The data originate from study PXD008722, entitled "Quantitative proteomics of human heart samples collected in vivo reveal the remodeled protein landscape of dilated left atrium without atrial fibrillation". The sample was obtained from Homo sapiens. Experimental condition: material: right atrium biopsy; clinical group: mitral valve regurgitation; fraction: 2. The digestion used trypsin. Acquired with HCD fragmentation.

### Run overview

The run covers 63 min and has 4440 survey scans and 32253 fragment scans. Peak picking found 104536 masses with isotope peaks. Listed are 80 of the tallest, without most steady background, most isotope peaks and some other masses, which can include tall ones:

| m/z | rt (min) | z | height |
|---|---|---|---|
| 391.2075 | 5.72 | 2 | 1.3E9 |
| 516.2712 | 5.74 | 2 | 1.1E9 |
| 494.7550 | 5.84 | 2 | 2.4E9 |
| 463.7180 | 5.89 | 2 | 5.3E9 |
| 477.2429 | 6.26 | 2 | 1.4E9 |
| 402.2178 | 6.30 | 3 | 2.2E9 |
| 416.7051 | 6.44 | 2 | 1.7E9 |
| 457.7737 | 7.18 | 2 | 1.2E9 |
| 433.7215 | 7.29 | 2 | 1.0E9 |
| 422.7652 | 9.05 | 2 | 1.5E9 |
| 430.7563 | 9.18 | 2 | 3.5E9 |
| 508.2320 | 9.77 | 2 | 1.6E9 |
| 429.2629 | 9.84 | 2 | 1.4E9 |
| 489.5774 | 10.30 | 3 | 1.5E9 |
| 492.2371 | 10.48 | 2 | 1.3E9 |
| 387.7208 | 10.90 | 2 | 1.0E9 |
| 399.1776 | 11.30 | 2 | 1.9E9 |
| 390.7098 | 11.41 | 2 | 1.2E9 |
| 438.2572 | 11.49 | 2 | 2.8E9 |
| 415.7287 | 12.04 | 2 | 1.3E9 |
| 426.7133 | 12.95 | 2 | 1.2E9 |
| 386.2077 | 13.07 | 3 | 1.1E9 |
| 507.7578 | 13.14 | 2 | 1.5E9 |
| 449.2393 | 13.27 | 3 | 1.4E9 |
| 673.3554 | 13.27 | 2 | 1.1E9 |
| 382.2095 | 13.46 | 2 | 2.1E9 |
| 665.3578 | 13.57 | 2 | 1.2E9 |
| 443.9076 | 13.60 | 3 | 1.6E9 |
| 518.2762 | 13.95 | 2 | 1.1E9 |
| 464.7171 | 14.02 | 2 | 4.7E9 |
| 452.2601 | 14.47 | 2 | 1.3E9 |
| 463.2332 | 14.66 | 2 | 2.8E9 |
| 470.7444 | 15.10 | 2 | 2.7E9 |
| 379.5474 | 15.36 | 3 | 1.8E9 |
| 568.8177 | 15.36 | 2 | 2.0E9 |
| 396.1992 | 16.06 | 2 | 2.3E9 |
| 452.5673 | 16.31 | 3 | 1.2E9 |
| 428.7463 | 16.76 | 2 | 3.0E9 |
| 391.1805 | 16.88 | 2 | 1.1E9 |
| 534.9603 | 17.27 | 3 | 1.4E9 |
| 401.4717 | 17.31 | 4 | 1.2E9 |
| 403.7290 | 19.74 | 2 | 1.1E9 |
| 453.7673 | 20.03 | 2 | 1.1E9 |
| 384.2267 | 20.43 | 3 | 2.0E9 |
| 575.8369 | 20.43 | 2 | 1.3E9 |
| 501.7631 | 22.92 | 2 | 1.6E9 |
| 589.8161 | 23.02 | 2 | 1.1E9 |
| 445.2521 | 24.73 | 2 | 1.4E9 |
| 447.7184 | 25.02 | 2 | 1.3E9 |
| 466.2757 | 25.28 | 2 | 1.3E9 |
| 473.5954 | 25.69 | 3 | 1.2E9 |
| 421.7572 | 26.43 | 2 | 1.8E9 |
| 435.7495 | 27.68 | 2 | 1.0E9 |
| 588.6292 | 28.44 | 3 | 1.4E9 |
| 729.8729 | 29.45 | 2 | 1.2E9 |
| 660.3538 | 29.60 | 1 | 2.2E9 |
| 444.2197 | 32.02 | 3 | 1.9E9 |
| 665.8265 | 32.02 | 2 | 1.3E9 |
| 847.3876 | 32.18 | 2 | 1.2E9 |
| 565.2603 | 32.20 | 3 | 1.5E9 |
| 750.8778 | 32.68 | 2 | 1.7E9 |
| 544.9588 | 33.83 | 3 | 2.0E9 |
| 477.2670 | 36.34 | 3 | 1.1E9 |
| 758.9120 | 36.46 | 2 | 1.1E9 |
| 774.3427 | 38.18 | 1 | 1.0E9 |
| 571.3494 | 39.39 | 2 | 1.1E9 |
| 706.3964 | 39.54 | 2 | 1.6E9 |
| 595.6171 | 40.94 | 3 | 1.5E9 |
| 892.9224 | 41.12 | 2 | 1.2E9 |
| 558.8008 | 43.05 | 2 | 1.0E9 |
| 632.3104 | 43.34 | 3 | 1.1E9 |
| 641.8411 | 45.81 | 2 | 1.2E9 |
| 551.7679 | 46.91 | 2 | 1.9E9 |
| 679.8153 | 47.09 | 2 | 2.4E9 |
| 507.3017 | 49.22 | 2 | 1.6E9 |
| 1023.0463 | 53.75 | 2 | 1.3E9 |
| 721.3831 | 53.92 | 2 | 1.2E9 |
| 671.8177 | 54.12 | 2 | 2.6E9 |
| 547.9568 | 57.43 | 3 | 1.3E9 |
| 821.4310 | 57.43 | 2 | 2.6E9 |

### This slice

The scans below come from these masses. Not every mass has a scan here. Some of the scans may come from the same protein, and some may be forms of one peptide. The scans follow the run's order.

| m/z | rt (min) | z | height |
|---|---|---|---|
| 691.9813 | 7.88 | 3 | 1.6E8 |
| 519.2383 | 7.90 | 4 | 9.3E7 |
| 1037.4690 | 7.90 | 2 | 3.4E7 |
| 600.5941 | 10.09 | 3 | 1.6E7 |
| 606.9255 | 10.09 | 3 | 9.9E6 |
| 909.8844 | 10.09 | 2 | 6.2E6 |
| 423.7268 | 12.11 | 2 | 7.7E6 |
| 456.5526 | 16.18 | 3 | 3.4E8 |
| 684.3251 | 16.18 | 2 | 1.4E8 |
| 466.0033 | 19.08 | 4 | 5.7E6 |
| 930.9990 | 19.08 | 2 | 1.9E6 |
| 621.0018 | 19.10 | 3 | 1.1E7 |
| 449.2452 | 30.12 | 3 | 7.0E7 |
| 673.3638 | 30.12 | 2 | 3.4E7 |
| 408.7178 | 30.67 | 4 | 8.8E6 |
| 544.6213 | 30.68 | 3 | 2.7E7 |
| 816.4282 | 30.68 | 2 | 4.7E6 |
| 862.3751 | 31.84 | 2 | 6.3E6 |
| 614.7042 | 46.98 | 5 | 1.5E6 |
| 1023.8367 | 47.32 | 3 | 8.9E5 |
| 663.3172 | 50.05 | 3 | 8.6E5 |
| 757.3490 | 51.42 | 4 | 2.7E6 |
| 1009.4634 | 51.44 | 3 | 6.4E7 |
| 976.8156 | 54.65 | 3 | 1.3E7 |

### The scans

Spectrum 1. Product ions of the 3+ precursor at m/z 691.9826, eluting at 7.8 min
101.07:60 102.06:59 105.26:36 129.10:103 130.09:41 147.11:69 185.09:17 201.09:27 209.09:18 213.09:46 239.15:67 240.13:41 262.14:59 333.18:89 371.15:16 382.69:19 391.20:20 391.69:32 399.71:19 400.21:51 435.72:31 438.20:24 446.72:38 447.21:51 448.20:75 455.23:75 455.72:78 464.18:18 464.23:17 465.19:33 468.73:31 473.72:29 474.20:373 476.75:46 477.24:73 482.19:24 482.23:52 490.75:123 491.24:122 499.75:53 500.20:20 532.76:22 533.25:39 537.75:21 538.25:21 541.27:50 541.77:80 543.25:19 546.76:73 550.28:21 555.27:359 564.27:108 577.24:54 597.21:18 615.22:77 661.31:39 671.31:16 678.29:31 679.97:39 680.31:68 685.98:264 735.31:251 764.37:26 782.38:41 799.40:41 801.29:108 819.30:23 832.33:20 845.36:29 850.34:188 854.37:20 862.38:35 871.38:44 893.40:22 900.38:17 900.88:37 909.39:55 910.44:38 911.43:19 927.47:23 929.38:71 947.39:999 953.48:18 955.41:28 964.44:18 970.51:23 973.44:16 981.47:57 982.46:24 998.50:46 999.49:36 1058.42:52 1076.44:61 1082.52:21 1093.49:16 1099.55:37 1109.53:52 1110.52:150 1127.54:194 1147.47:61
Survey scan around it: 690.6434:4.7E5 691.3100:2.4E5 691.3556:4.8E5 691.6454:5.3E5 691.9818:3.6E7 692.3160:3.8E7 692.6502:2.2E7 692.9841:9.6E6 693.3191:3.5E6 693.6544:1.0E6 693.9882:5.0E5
Identified fragments: 947.39 (y9), 474.20 (y9++), 555.27 (b9-H2O++), 685.98 (precursor-H2O+++), 735.31 (y7), 1127.54 (b9), 850.34 (y8), 1110.52 (b9-NH3), 490.75 (b8-H2O++), 491.24 (b8-NH3++), 564.27 (b9++), 129.10 (y1-H2O), 333.18 (y3), 455.72 (b7-NH3++), 615.22 (internal PDGTED), 455.23 (b7-H2O++), 448.20 (y4), 929.38 (y9-H2O), 147.11 (y1), 239.15 (b2-H2O), 1147.47 (y11), 1076.44 (y10), 101.07 (a1), 102.06 (immonium E), 262.14 (y2), 981.47 (b8-NH3), 909.39 (y16++), 577.24 (y5), 499.75 (b8++), 1058.42 (y10-H2O), 1109.53 (b9-H2O), 400.21 (b6++), 998.50 (b8), 213.09 (internal PD), 871.38 (b15++), 130.09 (y1-NH3), 240.13 (b2-NH3), 782.38 (b6-NH3), 799.40 (b6), 661.31 (b11-H2O++), 910.44 (b7-NH3), 900.88 (y16-NH3++), 1099.55 (a9), 862.38 (b15-H2O++), 465.19 (y9-H2O++), 391.69 (b6-NH3++), 678.29 (y6), 845.36 (y15++), 955.41 (b17-H2O++), 201.09 (internal AE), 970.51 (a8), 927.47 (b7), 500.20 (internal PDGTE), 832.33 (y8-H2O), 391.20 (b6-H2O++), 543.25 (internal QREE), 900.38 (y16-H2O++), 185.09 (internal PD-CO), 464.23 (b7++), 973.44 (y17++), 371.15 (internal PDGT)
Leading candidate: QKQREEQAEPDGTEDADK [99%]

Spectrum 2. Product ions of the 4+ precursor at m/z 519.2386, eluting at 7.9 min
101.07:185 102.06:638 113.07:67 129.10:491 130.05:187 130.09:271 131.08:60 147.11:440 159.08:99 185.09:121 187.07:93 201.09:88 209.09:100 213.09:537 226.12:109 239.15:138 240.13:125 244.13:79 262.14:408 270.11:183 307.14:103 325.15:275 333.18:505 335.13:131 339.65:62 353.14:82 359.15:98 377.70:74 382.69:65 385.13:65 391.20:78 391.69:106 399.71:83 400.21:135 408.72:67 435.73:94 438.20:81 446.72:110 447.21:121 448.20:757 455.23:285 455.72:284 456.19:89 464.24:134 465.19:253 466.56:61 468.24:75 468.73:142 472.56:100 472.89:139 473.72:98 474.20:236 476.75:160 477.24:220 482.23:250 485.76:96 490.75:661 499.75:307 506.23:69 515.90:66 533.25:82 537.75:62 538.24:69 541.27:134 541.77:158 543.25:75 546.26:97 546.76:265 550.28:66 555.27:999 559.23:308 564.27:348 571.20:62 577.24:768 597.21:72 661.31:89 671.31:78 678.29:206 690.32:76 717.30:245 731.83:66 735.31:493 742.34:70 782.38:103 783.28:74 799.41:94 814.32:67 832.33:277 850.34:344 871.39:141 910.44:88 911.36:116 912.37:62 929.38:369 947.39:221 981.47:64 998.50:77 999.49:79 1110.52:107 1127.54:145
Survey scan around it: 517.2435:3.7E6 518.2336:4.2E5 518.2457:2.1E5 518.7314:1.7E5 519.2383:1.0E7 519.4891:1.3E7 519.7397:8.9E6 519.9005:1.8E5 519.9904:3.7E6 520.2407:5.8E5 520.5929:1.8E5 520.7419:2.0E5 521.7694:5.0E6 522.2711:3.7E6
The same neutral mass as scan 1, at another charge and at about the same time. Recurring here: that scan's y3, y4, y5, y6, y7, y8, y9 and y9++.
Identified fragments: 555.27 (b9-H2O++), 577.24 (y5), 448.20 (y4), 490.75 (b8-H2O++), 102.06 (immonium E), 213.09 (internal PD), 333.18 (y3), 735.31 (y7), 129.10 (y1-H2O), 147.11 (y1), 262.14 (y2), 929.38 (y9-H2O), 564.27 (b9++), 850.34 (y8), 559.23 (y5-H2O), 499.75 (b8++), 455.23 (b7-H2O++), 455.72 (b7-NH3++), 832.33 (y8-H2O), 130.09 (y1-NH3), 465.19 (y9-H2O++), 717.30 (y7-H2O), 474.20 (y9++), 947.39 (y9), 678.29 (y6), 101.07 (a1), 270.11 (internal PDG), 1127.54 (b9), 871.39 (b15++), 239.15 (b2-H2O), 400.21 (b6++), 464.24 (b7++), 240.13 (b2-NH3), 185.09 (internal PD-CO), 447.21 (b11+++), 1110.52 (b9-NH3), 391.69 (b6-NH3++), 782.38 (b6-NH3), 159.08 (internal GT), 359.15 (y7-H2O++), 799.41 (b6), 187.07 (internal DA), 661.31 (b11-H2O++), 910.44 (b7-NH3), 201.09 (internal AE), 244.13 (y2-H2O), 391.20 (b6-H2O++), 998.50 (b8), 543.25 (internal QREE), 981.47 (b8-NH3), 339.65 (y6++), 131.08 (internal GT-CO)
Leading candidate: QKQREEQAEPDGTEDADK [99%]

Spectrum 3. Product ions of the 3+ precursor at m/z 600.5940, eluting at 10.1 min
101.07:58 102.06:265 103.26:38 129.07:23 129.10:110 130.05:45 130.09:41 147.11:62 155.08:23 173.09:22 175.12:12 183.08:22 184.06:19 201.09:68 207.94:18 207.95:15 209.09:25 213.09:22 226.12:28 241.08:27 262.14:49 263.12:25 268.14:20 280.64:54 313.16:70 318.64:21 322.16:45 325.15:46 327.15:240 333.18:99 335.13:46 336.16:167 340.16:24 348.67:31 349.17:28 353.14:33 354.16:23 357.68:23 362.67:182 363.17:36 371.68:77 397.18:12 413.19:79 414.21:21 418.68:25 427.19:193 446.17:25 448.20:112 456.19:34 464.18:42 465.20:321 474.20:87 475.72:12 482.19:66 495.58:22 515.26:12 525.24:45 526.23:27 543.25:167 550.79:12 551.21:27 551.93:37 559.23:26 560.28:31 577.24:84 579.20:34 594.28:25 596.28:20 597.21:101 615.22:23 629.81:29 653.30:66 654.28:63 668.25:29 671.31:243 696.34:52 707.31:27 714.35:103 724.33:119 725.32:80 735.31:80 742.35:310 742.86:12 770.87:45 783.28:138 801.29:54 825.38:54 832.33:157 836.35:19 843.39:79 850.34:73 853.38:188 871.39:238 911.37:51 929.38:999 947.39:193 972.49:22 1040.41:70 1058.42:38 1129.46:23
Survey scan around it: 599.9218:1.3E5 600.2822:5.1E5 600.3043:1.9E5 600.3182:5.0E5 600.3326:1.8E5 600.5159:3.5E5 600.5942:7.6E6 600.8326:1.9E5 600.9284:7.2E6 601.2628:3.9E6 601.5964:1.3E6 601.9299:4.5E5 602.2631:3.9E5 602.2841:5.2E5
Against scan 2, this peptide measures about 274.17 Da lighter. Recurring here: scan 2's y1, y2, y3, y4, y5 and y7.
Identified fragments: 929.38 (y9), 465.20 (y9++), 742.35 (b6), 102.06 (immonium E), 671.31 (b5), 327.15 (b5-H2O++), 871.39 (b7), 427.19 (b7-H2O++), 853.38 (b7-H2O), 362.67 (b6-H2O++), 543.25 (b4), 336.16 (b5++), 832.33 (y8), 724.33 (b6-H2O), 448.20 (y4), 129.10 (y1-H2O), 714.35 (a6), 597.21 (internal PD(-h2o)GTED), 333.18 (y3), 577.24 (y5), 725.32 (b6-NH3), 735.31 (y7), 843.39 (a7), 371.68 (b6++), 1040.41 (y10-H2O), 201.09 (internal AE), 653.30 (b5-H2O), 482.19 (internal PD(-h2o)GTE), 654.28 (b5-NH3), 147.11 (y1), 101.07 (a1), 911.37 (y9-H2O), 262.14 (y2), 525.24 (b4-H2O), 130.09 (y1-NH3), 1058.42 (y10), 363.17 (b6-NH3++), 456.19 (y9-H2O++), 353.14 (internal PD(-h2o)GT), 526.23 (b4-NH3), 559.23 (y5-H2O), 263.12 (b4-H2O++), 1129.46 (y11), 173.09 (internal AE-CO), 183.08 (internal AE-H2O), 414.21 (b3), 268.14 (b2-NH3), 836.35 (y15++), 397.18 (b3-NH3), 475.72 (b8-H2O++), 515.26 (a4)
Leading candidate: QREEQAEPD(-h2o)GTEDADK [80%]; alternatively QREEQAE(-h2o)PDGTEDADK [5%]; alternatively something unlisted [15%]
The fragments leave the site open.

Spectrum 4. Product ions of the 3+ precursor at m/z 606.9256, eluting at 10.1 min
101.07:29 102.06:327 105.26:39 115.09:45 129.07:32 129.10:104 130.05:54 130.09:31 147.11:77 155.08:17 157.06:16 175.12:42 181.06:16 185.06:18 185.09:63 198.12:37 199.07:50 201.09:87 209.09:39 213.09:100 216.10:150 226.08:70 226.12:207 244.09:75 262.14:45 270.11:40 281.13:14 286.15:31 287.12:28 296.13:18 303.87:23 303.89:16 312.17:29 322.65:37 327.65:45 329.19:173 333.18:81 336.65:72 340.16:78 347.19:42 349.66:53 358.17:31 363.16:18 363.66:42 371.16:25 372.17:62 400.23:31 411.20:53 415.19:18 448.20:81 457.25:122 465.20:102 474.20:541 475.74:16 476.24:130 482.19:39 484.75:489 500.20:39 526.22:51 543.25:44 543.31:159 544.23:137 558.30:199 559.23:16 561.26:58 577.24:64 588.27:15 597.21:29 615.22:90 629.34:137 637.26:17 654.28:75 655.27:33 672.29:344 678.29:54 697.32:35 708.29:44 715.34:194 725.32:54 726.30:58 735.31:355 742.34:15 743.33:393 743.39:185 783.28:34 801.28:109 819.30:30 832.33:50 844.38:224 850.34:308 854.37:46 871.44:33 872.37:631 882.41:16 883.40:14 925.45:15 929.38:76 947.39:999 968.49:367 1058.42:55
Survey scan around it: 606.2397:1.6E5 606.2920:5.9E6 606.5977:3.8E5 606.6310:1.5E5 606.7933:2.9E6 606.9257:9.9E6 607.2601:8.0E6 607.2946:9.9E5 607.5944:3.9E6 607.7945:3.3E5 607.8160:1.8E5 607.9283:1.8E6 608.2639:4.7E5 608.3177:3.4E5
Compared with scan 2, the neutral mass is about 255.17 Da lighter. Shared peaks include scan 2's y3, y4, y5, y6, y7, y8, y9 and y9++. Moved by the same mass, divided by the ion's charge: that scan's b6 to 544.23 (b4 here), b7++ to 336.65 (b5++ here), b8 to 743.33 (b6 here), b8++ to 372.17 (b6++ here), b9 to 872.37 (b7 here).
Identified fragments: 947.39 (y9), 872.37 (b7), 474.20 (y9++), 743.33 (b6), 735.31 (y7), 672.29 (b5), 102.06 (a1), 850.34 (y8), 844.38 (a7), 715.34 (a6), 544.23 (b4), 129.10 (y1-H2O), 465.20 (y9-H2O++), 213.09 (internal PD), 615.22 (internal PDGTED), 201.09 (internal AE), 448.20 (y4), 333.18 (y3), 147.11 (y1), 929.38 (y9-H2O), 654.28 (b5-H2O), 336.65 (b5++), 577.24 (y5), 185.09 (internal PD-CO), 372.17 (b6++), 726.30 (b6-NH3), 1058.42 (y10-H2O), 678.29 (y6), 725.32 (b6-H2O), 526.22 (b4-H2O), 832.33 (y8-H2O), 854.37 (b7-H2O), 262.14 (y2), 327.65 (b5-H2O++), 543.25 (internal REEQ), 363.66 (b6-NH3++), 270.11 (internal PDG), 500.20 (internal PDGTE), 130.09 (y1-NH3), 286.15 (b2), 101.07 (immonium Q), 371.16 (internal PDGT), 415.19 (b3), 363.16 (b6-H2O++), 559.23 (y5-H2O)
Leading candidate: Q(deam)REEQAEPDGTEDADK [99%]

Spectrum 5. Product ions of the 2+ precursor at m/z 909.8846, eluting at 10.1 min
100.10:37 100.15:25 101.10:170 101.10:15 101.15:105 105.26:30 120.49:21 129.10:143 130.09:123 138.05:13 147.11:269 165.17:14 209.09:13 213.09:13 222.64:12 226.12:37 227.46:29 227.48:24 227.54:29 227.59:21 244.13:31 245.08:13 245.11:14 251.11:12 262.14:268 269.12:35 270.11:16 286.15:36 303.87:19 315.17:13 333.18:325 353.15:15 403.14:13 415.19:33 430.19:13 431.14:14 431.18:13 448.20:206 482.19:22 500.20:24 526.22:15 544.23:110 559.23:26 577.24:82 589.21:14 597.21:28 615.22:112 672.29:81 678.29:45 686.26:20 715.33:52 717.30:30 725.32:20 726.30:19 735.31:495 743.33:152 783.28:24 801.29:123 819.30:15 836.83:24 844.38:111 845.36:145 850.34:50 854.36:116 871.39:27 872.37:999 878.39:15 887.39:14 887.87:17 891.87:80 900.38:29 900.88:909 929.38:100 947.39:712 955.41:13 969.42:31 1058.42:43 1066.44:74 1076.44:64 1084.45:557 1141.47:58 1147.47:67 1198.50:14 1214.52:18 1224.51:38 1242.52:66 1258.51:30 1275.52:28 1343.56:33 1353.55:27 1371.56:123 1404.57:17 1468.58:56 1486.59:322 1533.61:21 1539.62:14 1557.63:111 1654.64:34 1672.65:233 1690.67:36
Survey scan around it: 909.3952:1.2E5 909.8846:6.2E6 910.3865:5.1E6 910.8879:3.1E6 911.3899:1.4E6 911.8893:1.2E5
Same neutral mass as scan 4, at another charge and at about the same time. The peaks in common include scan 4's y2, y3, y4, y5, y6, y7, y8 and y9.
Identified fragments: 872.37 (b7), 900.88 (precursor-H2O++), 947.39 (y9), 1084.45 (b9), 735.31 (y7), 333.18 (y3), 1486.59 (b13), 147.11 (y1), 262.14 (y2), 1672.65 (b15), 448.20 (y4), 743.33 (b6), 845.36 (y15++), 129.10 (y1-H2O), 1371.56 (b12), 130.09 (y1-NH3), 854.36 (b7-H2O), 615.22 (internal PDGTED), 844.38 (a7), 1557.63 (b14), 544.23 (b4), 929.38 (y9-H2O), 577.24 (y5), 672.29 (b5), 1066.44 (b9-H2O), 1147.47 (y11), 1242.52 (b11), 1076.44 (y10), 1141.47 (b10), 1468.58 (b13-H2O), 715.33 (a6), 850.34 (y8), 678.29 (y6), 1058.42 (y10-H2O), 1224.51 (b11-H2O), 286.15 (b2), 269.12 (b2-NH3), 1654.64 (b15-H2O), 415.19 (b3), 969.42 (b8), 244.13 (y2-H2O), 717.30 (y7-H2O), 1258.51 (y12-NH3), 1353.55 (b12-H2O), 559.23 (y5-H2O), 836.83 (b15++), 500.20 (internal PDGTE), 1533.61 (y14), 725.32 (b6-H2O), 726.30 (b6-NH3), 1214.52 (a11), 1404.57 (y13), 270.11 (internal PDG), 526.22 (b4-H2O), 245.11 (y2-NH3), 431.14 (internal EDAD), 1539.62 (b14-H2O), 430.19 (y4-H2O), 213.09 (internal PD), 315.17 (y3-H2O), 403.14 (internal DGTE), 245.08 (internal ED), 431.18 (y4-NH3)
Leading candidate: Q(deam)REEQAEPDGTEDADK [99%]

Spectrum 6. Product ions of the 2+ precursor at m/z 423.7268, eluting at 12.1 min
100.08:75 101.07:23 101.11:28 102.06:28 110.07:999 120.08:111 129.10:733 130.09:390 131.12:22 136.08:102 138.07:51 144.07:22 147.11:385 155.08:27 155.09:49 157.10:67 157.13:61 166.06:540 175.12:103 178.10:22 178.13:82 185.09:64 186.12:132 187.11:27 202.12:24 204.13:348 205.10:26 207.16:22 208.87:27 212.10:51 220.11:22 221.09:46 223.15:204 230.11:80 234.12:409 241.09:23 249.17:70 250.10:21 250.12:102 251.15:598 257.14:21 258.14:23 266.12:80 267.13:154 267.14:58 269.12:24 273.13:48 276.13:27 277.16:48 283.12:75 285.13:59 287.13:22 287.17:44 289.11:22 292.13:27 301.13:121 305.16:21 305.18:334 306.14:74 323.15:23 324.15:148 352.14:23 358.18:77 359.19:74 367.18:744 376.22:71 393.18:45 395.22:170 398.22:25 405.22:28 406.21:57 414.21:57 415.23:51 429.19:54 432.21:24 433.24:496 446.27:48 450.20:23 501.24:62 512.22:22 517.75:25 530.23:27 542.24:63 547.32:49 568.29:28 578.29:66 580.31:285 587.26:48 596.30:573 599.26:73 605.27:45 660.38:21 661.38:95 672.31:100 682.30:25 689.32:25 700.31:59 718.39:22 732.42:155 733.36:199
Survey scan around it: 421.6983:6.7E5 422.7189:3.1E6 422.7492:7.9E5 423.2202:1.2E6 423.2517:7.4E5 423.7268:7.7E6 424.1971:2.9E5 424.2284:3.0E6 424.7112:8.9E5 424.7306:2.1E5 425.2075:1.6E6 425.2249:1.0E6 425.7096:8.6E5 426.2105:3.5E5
Identified fragments: no assignments
Leading candidate: no confident match

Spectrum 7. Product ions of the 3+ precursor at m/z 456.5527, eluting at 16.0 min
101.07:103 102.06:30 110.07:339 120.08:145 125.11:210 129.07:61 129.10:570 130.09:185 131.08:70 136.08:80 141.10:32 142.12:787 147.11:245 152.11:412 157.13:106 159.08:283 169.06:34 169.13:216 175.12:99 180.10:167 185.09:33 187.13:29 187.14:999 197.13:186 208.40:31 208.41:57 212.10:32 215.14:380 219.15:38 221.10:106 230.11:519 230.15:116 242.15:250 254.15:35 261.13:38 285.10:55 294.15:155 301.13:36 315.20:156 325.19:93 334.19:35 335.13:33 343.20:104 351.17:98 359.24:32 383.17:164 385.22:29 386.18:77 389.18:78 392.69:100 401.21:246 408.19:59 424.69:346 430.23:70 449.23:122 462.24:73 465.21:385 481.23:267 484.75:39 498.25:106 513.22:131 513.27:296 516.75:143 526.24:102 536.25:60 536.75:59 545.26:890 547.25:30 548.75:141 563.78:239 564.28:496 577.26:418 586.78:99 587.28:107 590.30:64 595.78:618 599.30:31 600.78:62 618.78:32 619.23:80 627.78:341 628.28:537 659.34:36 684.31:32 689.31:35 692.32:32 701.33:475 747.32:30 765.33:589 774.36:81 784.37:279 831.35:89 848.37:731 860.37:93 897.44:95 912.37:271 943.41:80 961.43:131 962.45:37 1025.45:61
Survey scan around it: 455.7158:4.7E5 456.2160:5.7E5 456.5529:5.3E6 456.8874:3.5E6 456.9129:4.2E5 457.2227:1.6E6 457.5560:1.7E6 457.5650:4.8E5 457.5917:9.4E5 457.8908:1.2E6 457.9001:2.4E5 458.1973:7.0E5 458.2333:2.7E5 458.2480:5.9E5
Identified fragments: 187.14 (a2), 545.26 (y10-CH4SO++), 848.37 (y7-CH4SO), 595.78 (y11-CH4SO++), 765.33 (y6), 129.10 (y1-H2O), 628.28 (y5), 230.11 (internal TGA), 564.28 (y5-CH4SO), 701.33 (y6-CH4SO), 577.26 (y10++), 465.21 (y4), 215.14 (b2), 627.78 (y11++), 110.07 (immonium H), 912.37 (y7), 242.15 (internal GAI), 401.21 (y4-CH4SO), 147.11 (y1), 197.13 (b2-H2O), 130.09 (y1-NH3), 383.17 (y6++), 315.20 (a4), 294.15 (y2), 516.75 (y9-CH4SO++), 548.75 (y9++), 230.15 (y2-CH4SO), 343.20 (b4), 351.17 (y6-CH4SO++), 325.19 (b4-H2O), 136.08 (immonium Y), 389.18 (internal GAIM(ox)), 1025.45 (y8), 408.19 (y3), 254.15 (b3-H2O), 335.13 (internal YGN), 212.10 (internal TGA-H2O), 618.78 (y11-H2O++)
Leading candidate: LTGAIM(ox)HYGNM(ox)K [99%]

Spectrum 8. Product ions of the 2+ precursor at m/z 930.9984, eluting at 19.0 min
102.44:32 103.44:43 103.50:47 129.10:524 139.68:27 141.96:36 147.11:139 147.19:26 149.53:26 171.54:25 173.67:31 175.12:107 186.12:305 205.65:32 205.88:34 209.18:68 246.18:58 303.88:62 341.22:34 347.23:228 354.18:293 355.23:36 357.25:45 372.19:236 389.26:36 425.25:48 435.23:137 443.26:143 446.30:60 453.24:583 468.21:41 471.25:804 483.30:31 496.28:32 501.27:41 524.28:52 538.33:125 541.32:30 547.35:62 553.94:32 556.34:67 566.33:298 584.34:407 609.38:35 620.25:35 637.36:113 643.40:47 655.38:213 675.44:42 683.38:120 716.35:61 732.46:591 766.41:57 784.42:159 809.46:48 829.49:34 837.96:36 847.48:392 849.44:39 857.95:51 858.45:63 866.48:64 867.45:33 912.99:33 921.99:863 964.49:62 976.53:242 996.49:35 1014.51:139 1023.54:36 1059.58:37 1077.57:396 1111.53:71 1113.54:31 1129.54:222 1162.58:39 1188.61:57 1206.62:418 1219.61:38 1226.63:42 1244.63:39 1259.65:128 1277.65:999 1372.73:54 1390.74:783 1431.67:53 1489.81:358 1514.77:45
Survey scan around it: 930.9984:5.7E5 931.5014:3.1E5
Identified fragments: 1277.65 (y12), 921.99 (precursor-H2O++), 471.25 (b5), 1390.74 (y13), 732.46 (y7), 453.24 (b5-H2O), 129.10 (y1-H2O), 1206.62 (y11), 584.34 (b6), 1077.57 (y10), 847.48 (y8), 1489.81 (y14), 186.12 (internal GK), 566.33 (b6-H2O), 354.18 (b4-H2O), 976.53 (y9), 372.19 (b4), 347.23 (y3), 1129.54 (b11), 655.38 (b7), 784.42 (b8), 443.26 (a5), 1014.51 (b10), 147.11 (y1), 1259.65 (y12-H2O), 637.36 (b7-H2O), 1111.53 (b11-H2O), 556.34 (a6), 866.48 (y17++), 858.45 (b17++ isotope), 547.35 (y5), 446.30 (y4), 246.18 (y2), 766.41 (b8-H2O), 1188.61 (y11-H2O), 1372.73 (y13-H2O), 857.95 (b17++), 809.46 (y15++), 1514.77 (b15), 675.44 (y6), 1059.58 (y10-H2O), 837.96 (y16++), 996.49 (b10-H2O), 867.45 (b9-H2O)
Leading candidate: EGGKVIAETEN(deam)GKTVTVK [99%]

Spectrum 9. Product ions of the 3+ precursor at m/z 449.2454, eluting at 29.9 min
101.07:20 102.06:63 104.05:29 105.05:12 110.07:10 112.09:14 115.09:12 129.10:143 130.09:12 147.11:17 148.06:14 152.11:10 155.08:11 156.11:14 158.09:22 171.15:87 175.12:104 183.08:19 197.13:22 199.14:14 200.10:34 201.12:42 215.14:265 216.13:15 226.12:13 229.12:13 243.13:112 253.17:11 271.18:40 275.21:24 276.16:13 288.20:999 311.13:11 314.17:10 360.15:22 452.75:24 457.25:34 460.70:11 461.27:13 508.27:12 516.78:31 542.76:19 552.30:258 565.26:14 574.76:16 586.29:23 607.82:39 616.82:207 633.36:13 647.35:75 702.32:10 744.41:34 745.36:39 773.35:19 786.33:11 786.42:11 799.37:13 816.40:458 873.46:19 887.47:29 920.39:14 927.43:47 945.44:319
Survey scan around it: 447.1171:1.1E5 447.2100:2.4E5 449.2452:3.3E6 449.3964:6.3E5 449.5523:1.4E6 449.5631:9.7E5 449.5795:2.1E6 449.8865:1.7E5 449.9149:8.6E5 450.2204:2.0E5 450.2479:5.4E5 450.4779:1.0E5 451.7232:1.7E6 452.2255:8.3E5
Identified fragments: 288.20 (y2), 215.14 (a2), 552.30 (y9++), 616.82 (y10++), 243.13 (b2), 175.12 (y1), 647.35 (y5), 102.06 (immonium E), 201.12 (internal DI-CO), 271.18 (y2-NH3), 607.82 (y10-H2O++), 200.10 (internal AQ), 457.25 (internal AQTR), 516.78 (y8++), 887.47 (y7-NH3), 452.75 (y7++), 360.15 (internal PFD), 158.09 (y1-NH3), 101.07 (immonium Q), 112.09 (immonium R-NH3), 229.12 (internal DI), 508.27 (y8-NH3++), 786.42 (y6-NH3), 314.17 (b3)
Leading candidate: LEAQTRPFDIR [99%]
Another precursor seems to contribute: VVDLM(ox)AHMASKE/3 at m/z 449.55, with 148.06 (y1), 199.14 (b2), 276.16 (y2), 565.26 (y5), 702.32 (y6), 773.35 (y7), 920.39 (y8)

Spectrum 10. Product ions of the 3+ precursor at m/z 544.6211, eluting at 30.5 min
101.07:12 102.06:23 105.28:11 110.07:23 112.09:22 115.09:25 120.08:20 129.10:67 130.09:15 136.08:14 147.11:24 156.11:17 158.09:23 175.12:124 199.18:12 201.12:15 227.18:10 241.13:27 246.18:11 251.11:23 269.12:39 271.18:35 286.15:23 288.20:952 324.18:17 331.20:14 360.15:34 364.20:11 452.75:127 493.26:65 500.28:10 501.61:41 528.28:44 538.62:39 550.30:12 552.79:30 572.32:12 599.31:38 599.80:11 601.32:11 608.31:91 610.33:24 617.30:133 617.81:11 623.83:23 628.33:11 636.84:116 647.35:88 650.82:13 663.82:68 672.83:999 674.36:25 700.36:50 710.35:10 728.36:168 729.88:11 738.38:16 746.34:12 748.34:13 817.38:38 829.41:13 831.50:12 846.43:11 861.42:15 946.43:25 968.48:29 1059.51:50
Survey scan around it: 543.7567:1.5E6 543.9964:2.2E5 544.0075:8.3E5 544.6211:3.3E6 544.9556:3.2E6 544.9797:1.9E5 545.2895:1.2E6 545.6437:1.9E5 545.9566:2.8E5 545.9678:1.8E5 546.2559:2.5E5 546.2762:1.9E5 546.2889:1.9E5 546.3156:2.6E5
Against scan 9, this peptide measures about 286.13 Da heavier. Recurring here: scan 9's y1, y2, y5 and y7++.
Identified fragments: 672.83 (b11++), 288.20 (y2), 728.36 (b6), 452.75 (y7++), 175.12 (y1), 608.31 (y10-H2O++), 647.35 (y5), 663.82 (b11-H2O++), 493.26 (b8++), 700.36 (a6), 528.28 (b4), 501.61 (y12+++), 269.12 (b2-NH3), 538.62 (precursor-H2O+++), 599.31 (b5), 271.18 (y2-NH3), 360.15 (internal PFD), 552.79 (y9++), 968.48 (b8-NH3), 158.09 (y1-NH3), 286.15 (b2), 102.06 (a1), 112.09 (immonium R-NH3), 120.08 (immonium F), 324.18 (y5++), 829.41 (b7), 550.30 (y4), 710.35 (b6-H2O), 500.28 (a4)
Leading candidate: ERLEAQ(deam)TRPFDIR [99%]

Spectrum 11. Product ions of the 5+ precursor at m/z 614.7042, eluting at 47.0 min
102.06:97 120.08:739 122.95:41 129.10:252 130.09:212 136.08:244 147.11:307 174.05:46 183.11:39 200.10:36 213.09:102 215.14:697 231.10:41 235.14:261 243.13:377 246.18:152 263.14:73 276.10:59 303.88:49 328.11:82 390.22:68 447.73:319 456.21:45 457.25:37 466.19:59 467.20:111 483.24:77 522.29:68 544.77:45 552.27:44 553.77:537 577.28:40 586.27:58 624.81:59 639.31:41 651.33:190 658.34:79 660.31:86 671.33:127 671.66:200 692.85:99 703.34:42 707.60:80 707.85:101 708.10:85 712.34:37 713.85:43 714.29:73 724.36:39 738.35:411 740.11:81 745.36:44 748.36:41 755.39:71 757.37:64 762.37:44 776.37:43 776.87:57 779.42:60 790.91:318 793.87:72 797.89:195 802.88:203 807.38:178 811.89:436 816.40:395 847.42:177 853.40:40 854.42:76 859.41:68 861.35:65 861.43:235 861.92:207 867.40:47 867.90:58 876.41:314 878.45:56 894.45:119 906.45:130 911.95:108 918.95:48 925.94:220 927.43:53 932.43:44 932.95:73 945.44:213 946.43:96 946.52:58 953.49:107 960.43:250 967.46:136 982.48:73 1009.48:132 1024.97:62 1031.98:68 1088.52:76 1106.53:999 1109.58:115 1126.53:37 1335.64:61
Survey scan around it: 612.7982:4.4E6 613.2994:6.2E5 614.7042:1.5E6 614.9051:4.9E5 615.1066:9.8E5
Identified fragments: 1106.53 (y9), 120.08 (immonium F), 215.14 (a2), 553.77 (y9++), 243.13 (b2), 447.73 (y7++), 147.11 (y1), 129.10 (y1-H2O), 130.09 (y1-NH3), 671.66 (y16+++ isotope), 651.33 (y5), 246.18 (y2), 1009.48 (y8), 671.33 (y16+++), 894.45 (y7), 102.06 (immonium E), 328.11 (internal PDD), 1088.52 (b18++), 982.48 (b16++), 714.29 (internal PDDKEE), 932.95 (b15++), 859.41 (b14++), 390.22 (y6++), 522.29 (y4), 1335.64 (y11-NH3), 779.42 (y6), 544.77 (y9-H2O++), 456.21 (internal PDDK), 457.25 (internal AQTR)
Leading candidate: LEAQTRPFDIRTEC(cam)FVPDDKEEFVK [99%]

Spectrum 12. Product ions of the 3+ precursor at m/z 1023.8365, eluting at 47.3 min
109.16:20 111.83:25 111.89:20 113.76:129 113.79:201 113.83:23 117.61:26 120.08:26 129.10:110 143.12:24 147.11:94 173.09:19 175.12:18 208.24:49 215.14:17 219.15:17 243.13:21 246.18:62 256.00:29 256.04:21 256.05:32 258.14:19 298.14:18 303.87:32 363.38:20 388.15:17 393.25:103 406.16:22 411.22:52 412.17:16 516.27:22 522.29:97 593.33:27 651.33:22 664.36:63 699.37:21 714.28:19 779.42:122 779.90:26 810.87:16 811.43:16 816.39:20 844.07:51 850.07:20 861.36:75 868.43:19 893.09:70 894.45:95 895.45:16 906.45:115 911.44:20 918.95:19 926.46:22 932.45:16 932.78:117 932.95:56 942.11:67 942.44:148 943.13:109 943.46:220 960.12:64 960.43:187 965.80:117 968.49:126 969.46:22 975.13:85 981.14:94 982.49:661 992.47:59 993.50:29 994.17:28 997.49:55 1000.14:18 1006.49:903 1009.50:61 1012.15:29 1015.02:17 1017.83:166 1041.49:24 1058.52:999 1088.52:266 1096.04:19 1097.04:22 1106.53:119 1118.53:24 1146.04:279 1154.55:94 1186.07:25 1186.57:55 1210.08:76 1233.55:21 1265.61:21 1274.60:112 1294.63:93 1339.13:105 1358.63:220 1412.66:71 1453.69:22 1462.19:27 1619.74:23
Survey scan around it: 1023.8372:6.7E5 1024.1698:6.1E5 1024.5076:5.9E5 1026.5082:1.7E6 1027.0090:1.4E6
The same neutral mass as scan 11, in a different charge state and at about the same time. Recurring here: that scan's b18++, y1, y2, y4, y5, y6, y7 and y9.
Identified fragments: 1058.52 (b9), 1006.49 (y16++), 982.49 (b16++), 1146.04 (b19++), 1088.52 (b18++), 943.46 (y23+++ isotope), 1017.83 (precursor-H2O+++), 779.42 (y6), 1106.53 (y9), 1274.60 (b21++), 129.10 (y1-H2O), 943.13 (y23+++), 1339.13 (b22++), 393.25 (y3), 522.29 (y4), 894.45 (y7), 147.11 (y1), 1210.08 (b20++), 1412.66 (b23++), 664.36 (b11++), 246.18 (y2), 932.95 (b15++), 997.49 (y16-H2O++), 1186.57 (y19++ isotope), 1462.19 (b24++), 120.08 (immonium F), 1186.07 (y19++), 1041.49 (b9-NH3), 406.16 (internal EEF), 651.33 (y5), 1453.69 (b24-NH3++), 699.37 (b6), 243.13 (b2), 1265.61 (b21-H2O++), 258.14 (internal KE), 215.14 (a2), 388.15 (internal EEF-H2O)
Leading candidate: LEAQTRPFDIRTEC(cam)FVPDDKEEFVK [99%]

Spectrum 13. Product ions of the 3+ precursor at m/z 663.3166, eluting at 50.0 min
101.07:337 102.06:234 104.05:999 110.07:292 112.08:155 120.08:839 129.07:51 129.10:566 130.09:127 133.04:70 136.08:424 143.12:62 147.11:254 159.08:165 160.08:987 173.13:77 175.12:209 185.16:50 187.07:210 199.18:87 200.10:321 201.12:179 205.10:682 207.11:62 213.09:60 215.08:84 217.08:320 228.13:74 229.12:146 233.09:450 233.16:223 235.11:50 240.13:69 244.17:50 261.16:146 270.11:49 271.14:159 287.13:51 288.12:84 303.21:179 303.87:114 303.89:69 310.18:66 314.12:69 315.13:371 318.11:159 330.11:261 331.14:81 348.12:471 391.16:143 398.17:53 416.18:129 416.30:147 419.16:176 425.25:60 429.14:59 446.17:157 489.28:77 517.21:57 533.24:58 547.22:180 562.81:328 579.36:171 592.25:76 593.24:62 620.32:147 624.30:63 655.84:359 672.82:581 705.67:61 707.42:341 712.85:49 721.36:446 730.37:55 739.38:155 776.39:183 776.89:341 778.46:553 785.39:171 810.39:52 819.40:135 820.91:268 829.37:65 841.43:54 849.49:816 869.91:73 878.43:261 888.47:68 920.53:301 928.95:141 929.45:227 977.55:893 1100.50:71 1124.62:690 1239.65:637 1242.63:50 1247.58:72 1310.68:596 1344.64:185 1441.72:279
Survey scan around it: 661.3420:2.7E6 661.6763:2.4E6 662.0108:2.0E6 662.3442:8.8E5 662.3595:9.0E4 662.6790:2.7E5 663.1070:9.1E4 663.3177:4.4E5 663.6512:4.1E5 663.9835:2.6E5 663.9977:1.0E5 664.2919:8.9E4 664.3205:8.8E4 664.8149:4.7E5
Identified fragments: 104.05 (immonium M), 977.55 (y9), 120.08 (immonium F), 849.49 (y7), 1124.62 (y10), 205.10 (a2), 1239.65 (y11), 1310.68 (y12), 129.10 (y1-H2O), 778.46 (y6), 348.12 (b3), 233.09 (b2), 721.36 (y13++), 136.08 (immonium Y), 315.13 (internal DAQ), 655.84 (y12++), 776.89 (y14-NH3++), 707.42 (y5), 101.07 (immonium Q), 562.81 (y10++), 200.10 (internal AQ), 217.08 (internal TD), 920.53 (y8), 1441.72 (y13), 820.91 (y15++), 878.43 (y16++), 330.11 (b3-H2O), 147.11 (y1), 929.45 (y17++ isotope), 187.07 (internal DA), 776.39 (y14-H2O++), 547.22 (b5), 303.21 (y2), 419.16 (b4), 785.39 (y14++), 579.36 (y4), 159.08 (internal DA-CO), 318.11 (internal MAD), 271.14 (internal AAQ), 446.17 (internal DAQM), 416.30 (y3), 620.32 (y11++), 391.16 (a4), 928.95 (y17++), 416.18 (internal TDAQ), 130.09 (y1-NH3), 288.12 (internal TDA), 215.08 (b2-H2O), 331.14 (internal AQM), 489.28 (y9++), 869.91 (y16-NH3++), 425.25 (y7++), 129.07 (internal GA), 712.85 (y13-NH3++), 270.11 (internal TDA-H2O)
Leading candidate: MTDAQMADFGAAAQYLRK [99%]

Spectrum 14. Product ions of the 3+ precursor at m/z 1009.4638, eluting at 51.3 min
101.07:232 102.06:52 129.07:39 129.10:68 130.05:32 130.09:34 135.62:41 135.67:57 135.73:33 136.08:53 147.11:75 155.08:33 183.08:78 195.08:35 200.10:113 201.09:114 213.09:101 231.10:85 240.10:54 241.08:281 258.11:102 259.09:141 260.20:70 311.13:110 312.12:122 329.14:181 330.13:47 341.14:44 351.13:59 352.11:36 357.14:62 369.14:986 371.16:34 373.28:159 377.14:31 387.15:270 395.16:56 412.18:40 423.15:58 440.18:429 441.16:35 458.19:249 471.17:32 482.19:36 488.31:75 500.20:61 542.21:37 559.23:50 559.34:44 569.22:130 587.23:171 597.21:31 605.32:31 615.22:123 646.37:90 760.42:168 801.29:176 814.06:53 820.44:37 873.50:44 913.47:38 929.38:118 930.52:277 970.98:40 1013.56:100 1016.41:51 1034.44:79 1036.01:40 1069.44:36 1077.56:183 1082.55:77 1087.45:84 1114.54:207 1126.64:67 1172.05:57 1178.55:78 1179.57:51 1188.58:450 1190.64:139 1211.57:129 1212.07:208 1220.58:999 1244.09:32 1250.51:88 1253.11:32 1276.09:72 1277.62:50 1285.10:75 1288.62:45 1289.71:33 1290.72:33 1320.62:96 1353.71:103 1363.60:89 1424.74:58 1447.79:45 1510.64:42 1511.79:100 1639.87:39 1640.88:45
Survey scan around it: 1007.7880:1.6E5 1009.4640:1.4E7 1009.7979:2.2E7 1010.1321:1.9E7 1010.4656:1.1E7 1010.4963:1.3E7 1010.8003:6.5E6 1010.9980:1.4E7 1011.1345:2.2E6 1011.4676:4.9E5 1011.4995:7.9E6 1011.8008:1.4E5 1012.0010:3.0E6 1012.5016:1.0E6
Identified fragments: 1220.58 (y23++), 369.14 (b3-H2O), 1188.58 (y23-CH4SO++), 440.18 (b4-H2O), 241.08 (b2-H2O), 930.52 (y9), 387.15 (b3), 458.19 (b4), 101.07 (immonium Q), 1212.07 (y23-NH3++), 1114.54 (y21++), 1077.56 (y10), 329.14 (internal EQA), 587.23 (b5), 760.42 (y7), 373.28 (y3), 259.09 (b2), 1190.64 (y11), 569.22 (b5-H2O), 1211.57 (y23-H2O++), 615.22 (internal PDGTED), 201.09 (internal AE), 200.10 (internal QA), 311.13 (internal EQA-H2O), 1353.71 (y12), 258.11 (internal EQ), 213.09 (internal PD), 1013.56 (y10-CH4SO), 1320.62 (y25++), 646.37 (y6), 231.10 (a2), 183.08 (internal AE-H2O), 1285.10 (y24++), 147.11 (y1), 488.31 (y4), 1276.09 (y24-H2O++), 260.20 (y2), 129.10 (y1-H2O), 1126.64 (y11-CH4SO), 500.20 (internal PDGTE), 1424.74 (y13), 1172.05 (y22++), 240.10 (internal EQ-H2O), 136.08 (immonium Y), 102.06 (a1), 559.23 (a5), 1640.88 (y15 isotope), 1288.62 (y25-CH4SO++), 559.34 (y5), 873.50 (y8), 970.98 (y18++), 1639.87 (y15), 913.47 (y17++), 820.44 (y15++), 441.16 (b4-NH3), 371.16 (internal PDGT), 130.09 (y1-NH3), 1290.72 (y12-CH4SO isotope), 1289.71 (y12-CH4SO), 1253.11 (y24-CH4SO++)
Leading candidate: EEQAEPDGTEDADKSAYLM(ox)GLNSADLLK [99%]

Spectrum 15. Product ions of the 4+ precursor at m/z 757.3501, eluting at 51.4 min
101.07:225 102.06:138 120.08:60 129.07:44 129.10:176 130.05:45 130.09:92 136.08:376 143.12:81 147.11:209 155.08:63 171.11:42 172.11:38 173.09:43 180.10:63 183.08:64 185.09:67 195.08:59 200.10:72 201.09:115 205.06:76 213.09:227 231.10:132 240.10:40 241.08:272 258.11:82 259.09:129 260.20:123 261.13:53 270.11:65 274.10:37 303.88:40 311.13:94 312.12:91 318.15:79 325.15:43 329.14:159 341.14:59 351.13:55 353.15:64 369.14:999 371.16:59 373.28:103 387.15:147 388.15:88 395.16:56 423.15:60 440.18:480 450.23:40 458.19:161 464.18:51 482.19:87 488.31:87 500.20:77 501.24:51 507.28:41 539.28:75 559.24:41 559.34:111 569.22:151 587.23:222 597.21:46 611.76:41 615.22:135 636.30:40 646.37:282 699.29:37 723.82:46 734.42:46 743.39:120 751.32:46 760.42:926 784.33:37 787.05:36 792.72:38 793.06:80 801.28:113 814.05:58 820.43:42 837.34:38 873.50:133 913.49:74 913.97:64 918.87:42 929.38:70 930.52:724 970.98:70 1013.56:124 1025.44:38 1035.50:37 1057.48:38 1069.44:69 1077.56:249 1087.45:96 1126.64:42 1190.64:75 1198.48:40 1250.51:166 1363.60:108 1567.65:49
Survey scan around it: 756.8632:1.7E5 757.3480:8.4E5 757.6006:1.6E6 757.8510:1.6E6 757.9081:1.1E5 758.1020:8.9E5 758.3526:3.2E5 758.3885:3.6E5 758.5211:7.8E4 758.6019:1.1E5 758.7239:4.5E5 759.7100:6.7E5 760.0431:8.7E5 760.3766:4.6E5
Same neutral mass as scan 14, in a different charge state and at about the same time. The peaks in common include scan 14's y6, y7, y8, y9, y10, y11, y15++ and y18++.
Identified fragments: 369.14 (b3-H2O), 760.42 (y7), 930.52 (y9), 440.18 (b4-H2O), 136.08 (immonium Y), 646.37 (y6), 241.08 (b2-H2O), 1077.56 (y10), 213.09 (internal PD), 101.07 (immonium Q), 587.23 (b5), 147.11 (y1), 129.10 (y1-H2O), 458.19 (b4), 329.14 (internal EQA), 569.22 (b5-H2O), 387.15 (b3), 102.06 (a1), 615.22 (internal PDGTED), 873.50 (y8), 231.10 (a2), 259.09 (b2), 1013.56 (y10-CH4SO), 260.20 (y2), 743.39 (y7-NH3), 201.09 (internal AE), 559.34 (y5), 373.28 (y3), 311.13 (internal EQA-H2O), 130.09 (y1-NH3), 388.15 (internal NSAD), 488.31 (y4), 258.11 (internal EQ), 143.12 (internal GL-CO), 318.15 (internal LM(ox)G), 500.20 (internal PDGTE), 205.06 (internal M(ox)G), 1190.64 (y11), 539.28 (y10++), 913.49 (y9-NH3), 200.10 (internal QA), 970.98 (y18++), 185.09 (internal PD-CO), 270.11 (internal PDG), 183.08 (internal AE-H2O), 371.16 (internal PDGT), 814.05 (y23+++), 261.13 (internal LM(ox)), 173.09 (internal AE-CO), 171.11 (internal GL), 820.43 (y15++), 918.87 (b17++), 1126.64 (y11-CH4SO), 559.24 (a5), 507.28 (y10-CH4SO++), 240.10 (internal EQ-H2O), 450.23 (internal KSAY), 837.34 (b16++), 172.11 (internal QA-CO), 274.10 (internal DGT), 1035.50 (y19++)
Leading candidate: EEQAEPDGTEDADKSAYLM(ox)GLNSADLLK [99%]

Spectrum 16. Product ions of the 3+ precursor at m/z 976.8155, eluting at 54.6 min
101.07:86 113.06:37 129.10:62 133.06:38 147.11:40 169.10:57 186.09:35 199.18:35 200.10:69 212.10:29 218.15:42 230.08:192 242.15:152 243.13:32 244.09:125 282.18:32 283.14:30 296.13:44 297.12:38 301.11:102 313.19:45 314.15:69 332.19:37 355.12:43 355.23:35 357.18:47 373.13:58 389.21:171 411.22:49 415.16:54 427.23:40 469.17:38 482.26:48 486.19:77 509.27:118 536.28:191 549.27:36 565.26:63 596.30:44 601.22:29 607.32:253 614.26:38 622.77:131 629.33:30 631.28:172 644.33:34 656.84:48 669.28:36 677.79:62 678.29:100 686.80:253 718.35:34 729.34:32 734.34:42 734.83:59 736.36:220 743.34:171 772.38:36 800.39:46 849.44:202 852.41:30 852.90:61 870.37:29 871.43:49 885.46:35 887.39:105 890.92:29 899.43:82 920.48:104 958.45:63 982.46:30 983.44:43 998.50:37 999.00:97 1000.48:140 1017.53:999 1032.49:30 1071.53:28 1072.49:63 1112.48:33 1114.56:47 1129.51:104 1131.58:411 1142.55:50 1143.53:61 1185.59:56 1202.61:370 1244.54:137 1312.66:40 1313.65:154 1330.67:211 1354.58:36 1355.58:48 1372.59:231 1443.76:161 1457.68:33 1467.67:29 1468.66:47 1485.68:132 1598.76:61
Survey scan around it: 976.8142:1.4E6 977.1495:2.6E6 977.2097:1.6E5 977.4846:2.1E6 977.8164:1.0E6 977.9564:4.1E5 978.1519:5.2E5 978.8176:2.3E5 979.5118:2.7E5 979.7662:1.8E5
Identified fragments: 1017.53 (y10), 1131.58 (y11), 1202.61 (y12), 686.80 (b13++), 607.32 (y6), 1372.59 (b13), 736.36 (y7), 1330.67 (y13), 849.44 (y8), 230.08 (b2), 536.28 (y5), 389.21 (y4), 743.34 (b14++), 1443.76 (y14), 1313.65 (y13-NH3), 242.15 (internal QI), 1244.54 (b12), 1485.68 (b14), 622.77 (b12++), 244.09 (internal DQ), 509.27 (y10++), 920.48 (y9), 1129.51 (b11), 301.11 (b3), 678.29 (b13-NH3++), 101.07 (immonium Q), 899.43 (b17++), 486.19 (b5), 200.10 (internal QA), 314.15 (internal QAN), 565.26 (b11++), 129.10 (y1-H2O), 677.79 (b13-H2O++), 1598.76 (b15), 734.83 (b14-NH3++), 373.13 (internal EDQ), 169.10 (internal PA), 1185.59 (y12-NH3), 415.16 (b4), 411.22 (internal PALE), 482.26 (internal PALEA), 656.84 (y13-H2O++), 1355.58 (b13-NH3), 357.18 (internal DQI), 1468.66 (b14-NH3), 1114.56 (y11-NH3), 313.19 (internal IQA), 983.44 (b10-NH3), 355.12 (internal EDQ-H2O), 218.15 (y2), 734.34 (b14-H2O++), 1312.66 (y13-H2O), 147.11 (y1), 427.23 (internal IQAN), 614.26 (b12-NH3++), 469.17 (b5-NH3), 332.19 (y3), 1354.58 (b13-H2O), 355.23 (internal QII), 186.09 (internal NA), 718.35 (y7-H2O), 1112.48 (b11-NH3), 1457.68 (a14), 243.13 (internal LE), 282.18 (internal PAL), 982.46 (b10-H2O), 629.33 (internal PALEAF), 283.14 (internal ANP), 212.10 (internal NP), 1467.67 (b14-H2O), 890.92 (b17-NH3++), 601.22 (b6)
Leading candidate: DNANAN(deam)KGTLEDQIIQANPALEAFGNAK [98%]

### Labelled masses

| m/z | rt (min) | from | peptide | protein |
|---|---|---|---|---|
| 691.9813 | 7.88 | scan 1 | QKQREEQAEPDGTEDADK | MYH6 |
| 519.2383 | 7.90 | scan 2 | QKQREEQAEPDGTEDADK | MYH6 |
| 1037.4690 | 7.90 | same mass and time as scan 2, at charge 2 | QKQREEQAEPDGTEDADK | MYH6 |
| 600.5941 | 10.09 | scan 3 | QREEQAEPD(-h2o)GTEDADK (site uncertain) | MYH6 |
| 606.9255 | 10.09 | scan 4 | Q(deam)REEQAEPDGTEDADK | MYH6 |
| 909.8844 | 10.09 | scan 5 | Q(deam)REEQAEPDGTEDADK | MYH6 |
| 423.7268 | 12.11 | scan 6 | unassigned | - |
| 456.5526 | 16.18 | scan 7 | LTGAIM(ox)HYGNM(ox)K | MYH6 |
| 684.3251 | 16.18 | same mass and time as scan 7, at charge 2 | LTGAIM(ox)HYGNM(ox)K | MYH6 |
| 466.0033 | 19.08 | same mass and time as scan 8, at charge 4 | EGGKVIAETEN(deam)GKTVTVK | MYH6 |
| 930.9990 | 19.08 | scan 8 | EGGKVIAETEN(deam)GKTVTVK | MYH6 |
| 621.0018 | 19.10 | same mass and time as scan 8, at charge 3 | EGGKVIAETEN(deam)GKTVTVK | MYH6 |
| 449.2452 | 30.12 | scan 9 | LEAQTRPFDIR | MYH6 |
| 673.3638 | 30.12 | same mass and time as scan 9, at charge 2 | LEAQTRPFDIR | MYH6 |
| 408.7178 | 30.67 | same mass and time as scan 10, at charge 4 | ERLEAQ(deam)TRPFDIR | MYH6 |
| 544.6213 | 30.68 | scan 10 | ERLEAQ(deam)TRPFDIR | MYH6 |
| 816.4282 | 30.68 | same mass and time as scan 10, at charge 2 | ERLEAQ(deam)TRPFDIR | MYH6 |
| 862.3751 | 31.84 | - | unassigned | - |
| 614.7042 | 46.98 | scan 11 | LEAQTRPFDIRTEC(cam)FVPDDKEEFVK | MYH6 |
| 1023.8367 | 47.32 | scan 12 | LEAQTRPFDIRTEC(cam)FVPDDKEEFVK | MYH6 |
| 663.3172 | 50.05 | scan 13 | MTDAQMADFGAAAQYLRK | MYH6 |
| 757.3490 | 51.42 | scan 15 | EEQAEPDGTEDADKSAYLM(ox)GLNSADLLK | MYH6 |
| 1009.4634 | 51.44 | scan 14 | EEQAEPDGTEDADKSAYLM(ox)GLNSADLLK | MYH6 |
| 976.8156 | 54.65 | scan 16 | DNANAN(deam)KGTLEDQIIQANPALEAFGNAK | MYH6 |

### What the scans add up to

- Scans 1, 2, 3, 4, 5, 7, 8, 9, 10, 11, 12, 13, 14, 15 and 16: 10 peptides of Myosin-6 (MYH6, P13533). These scans cover residues 1-18, 22-48, 55-72, 208-235, 353-364 and 367-398 of its 1939 residues.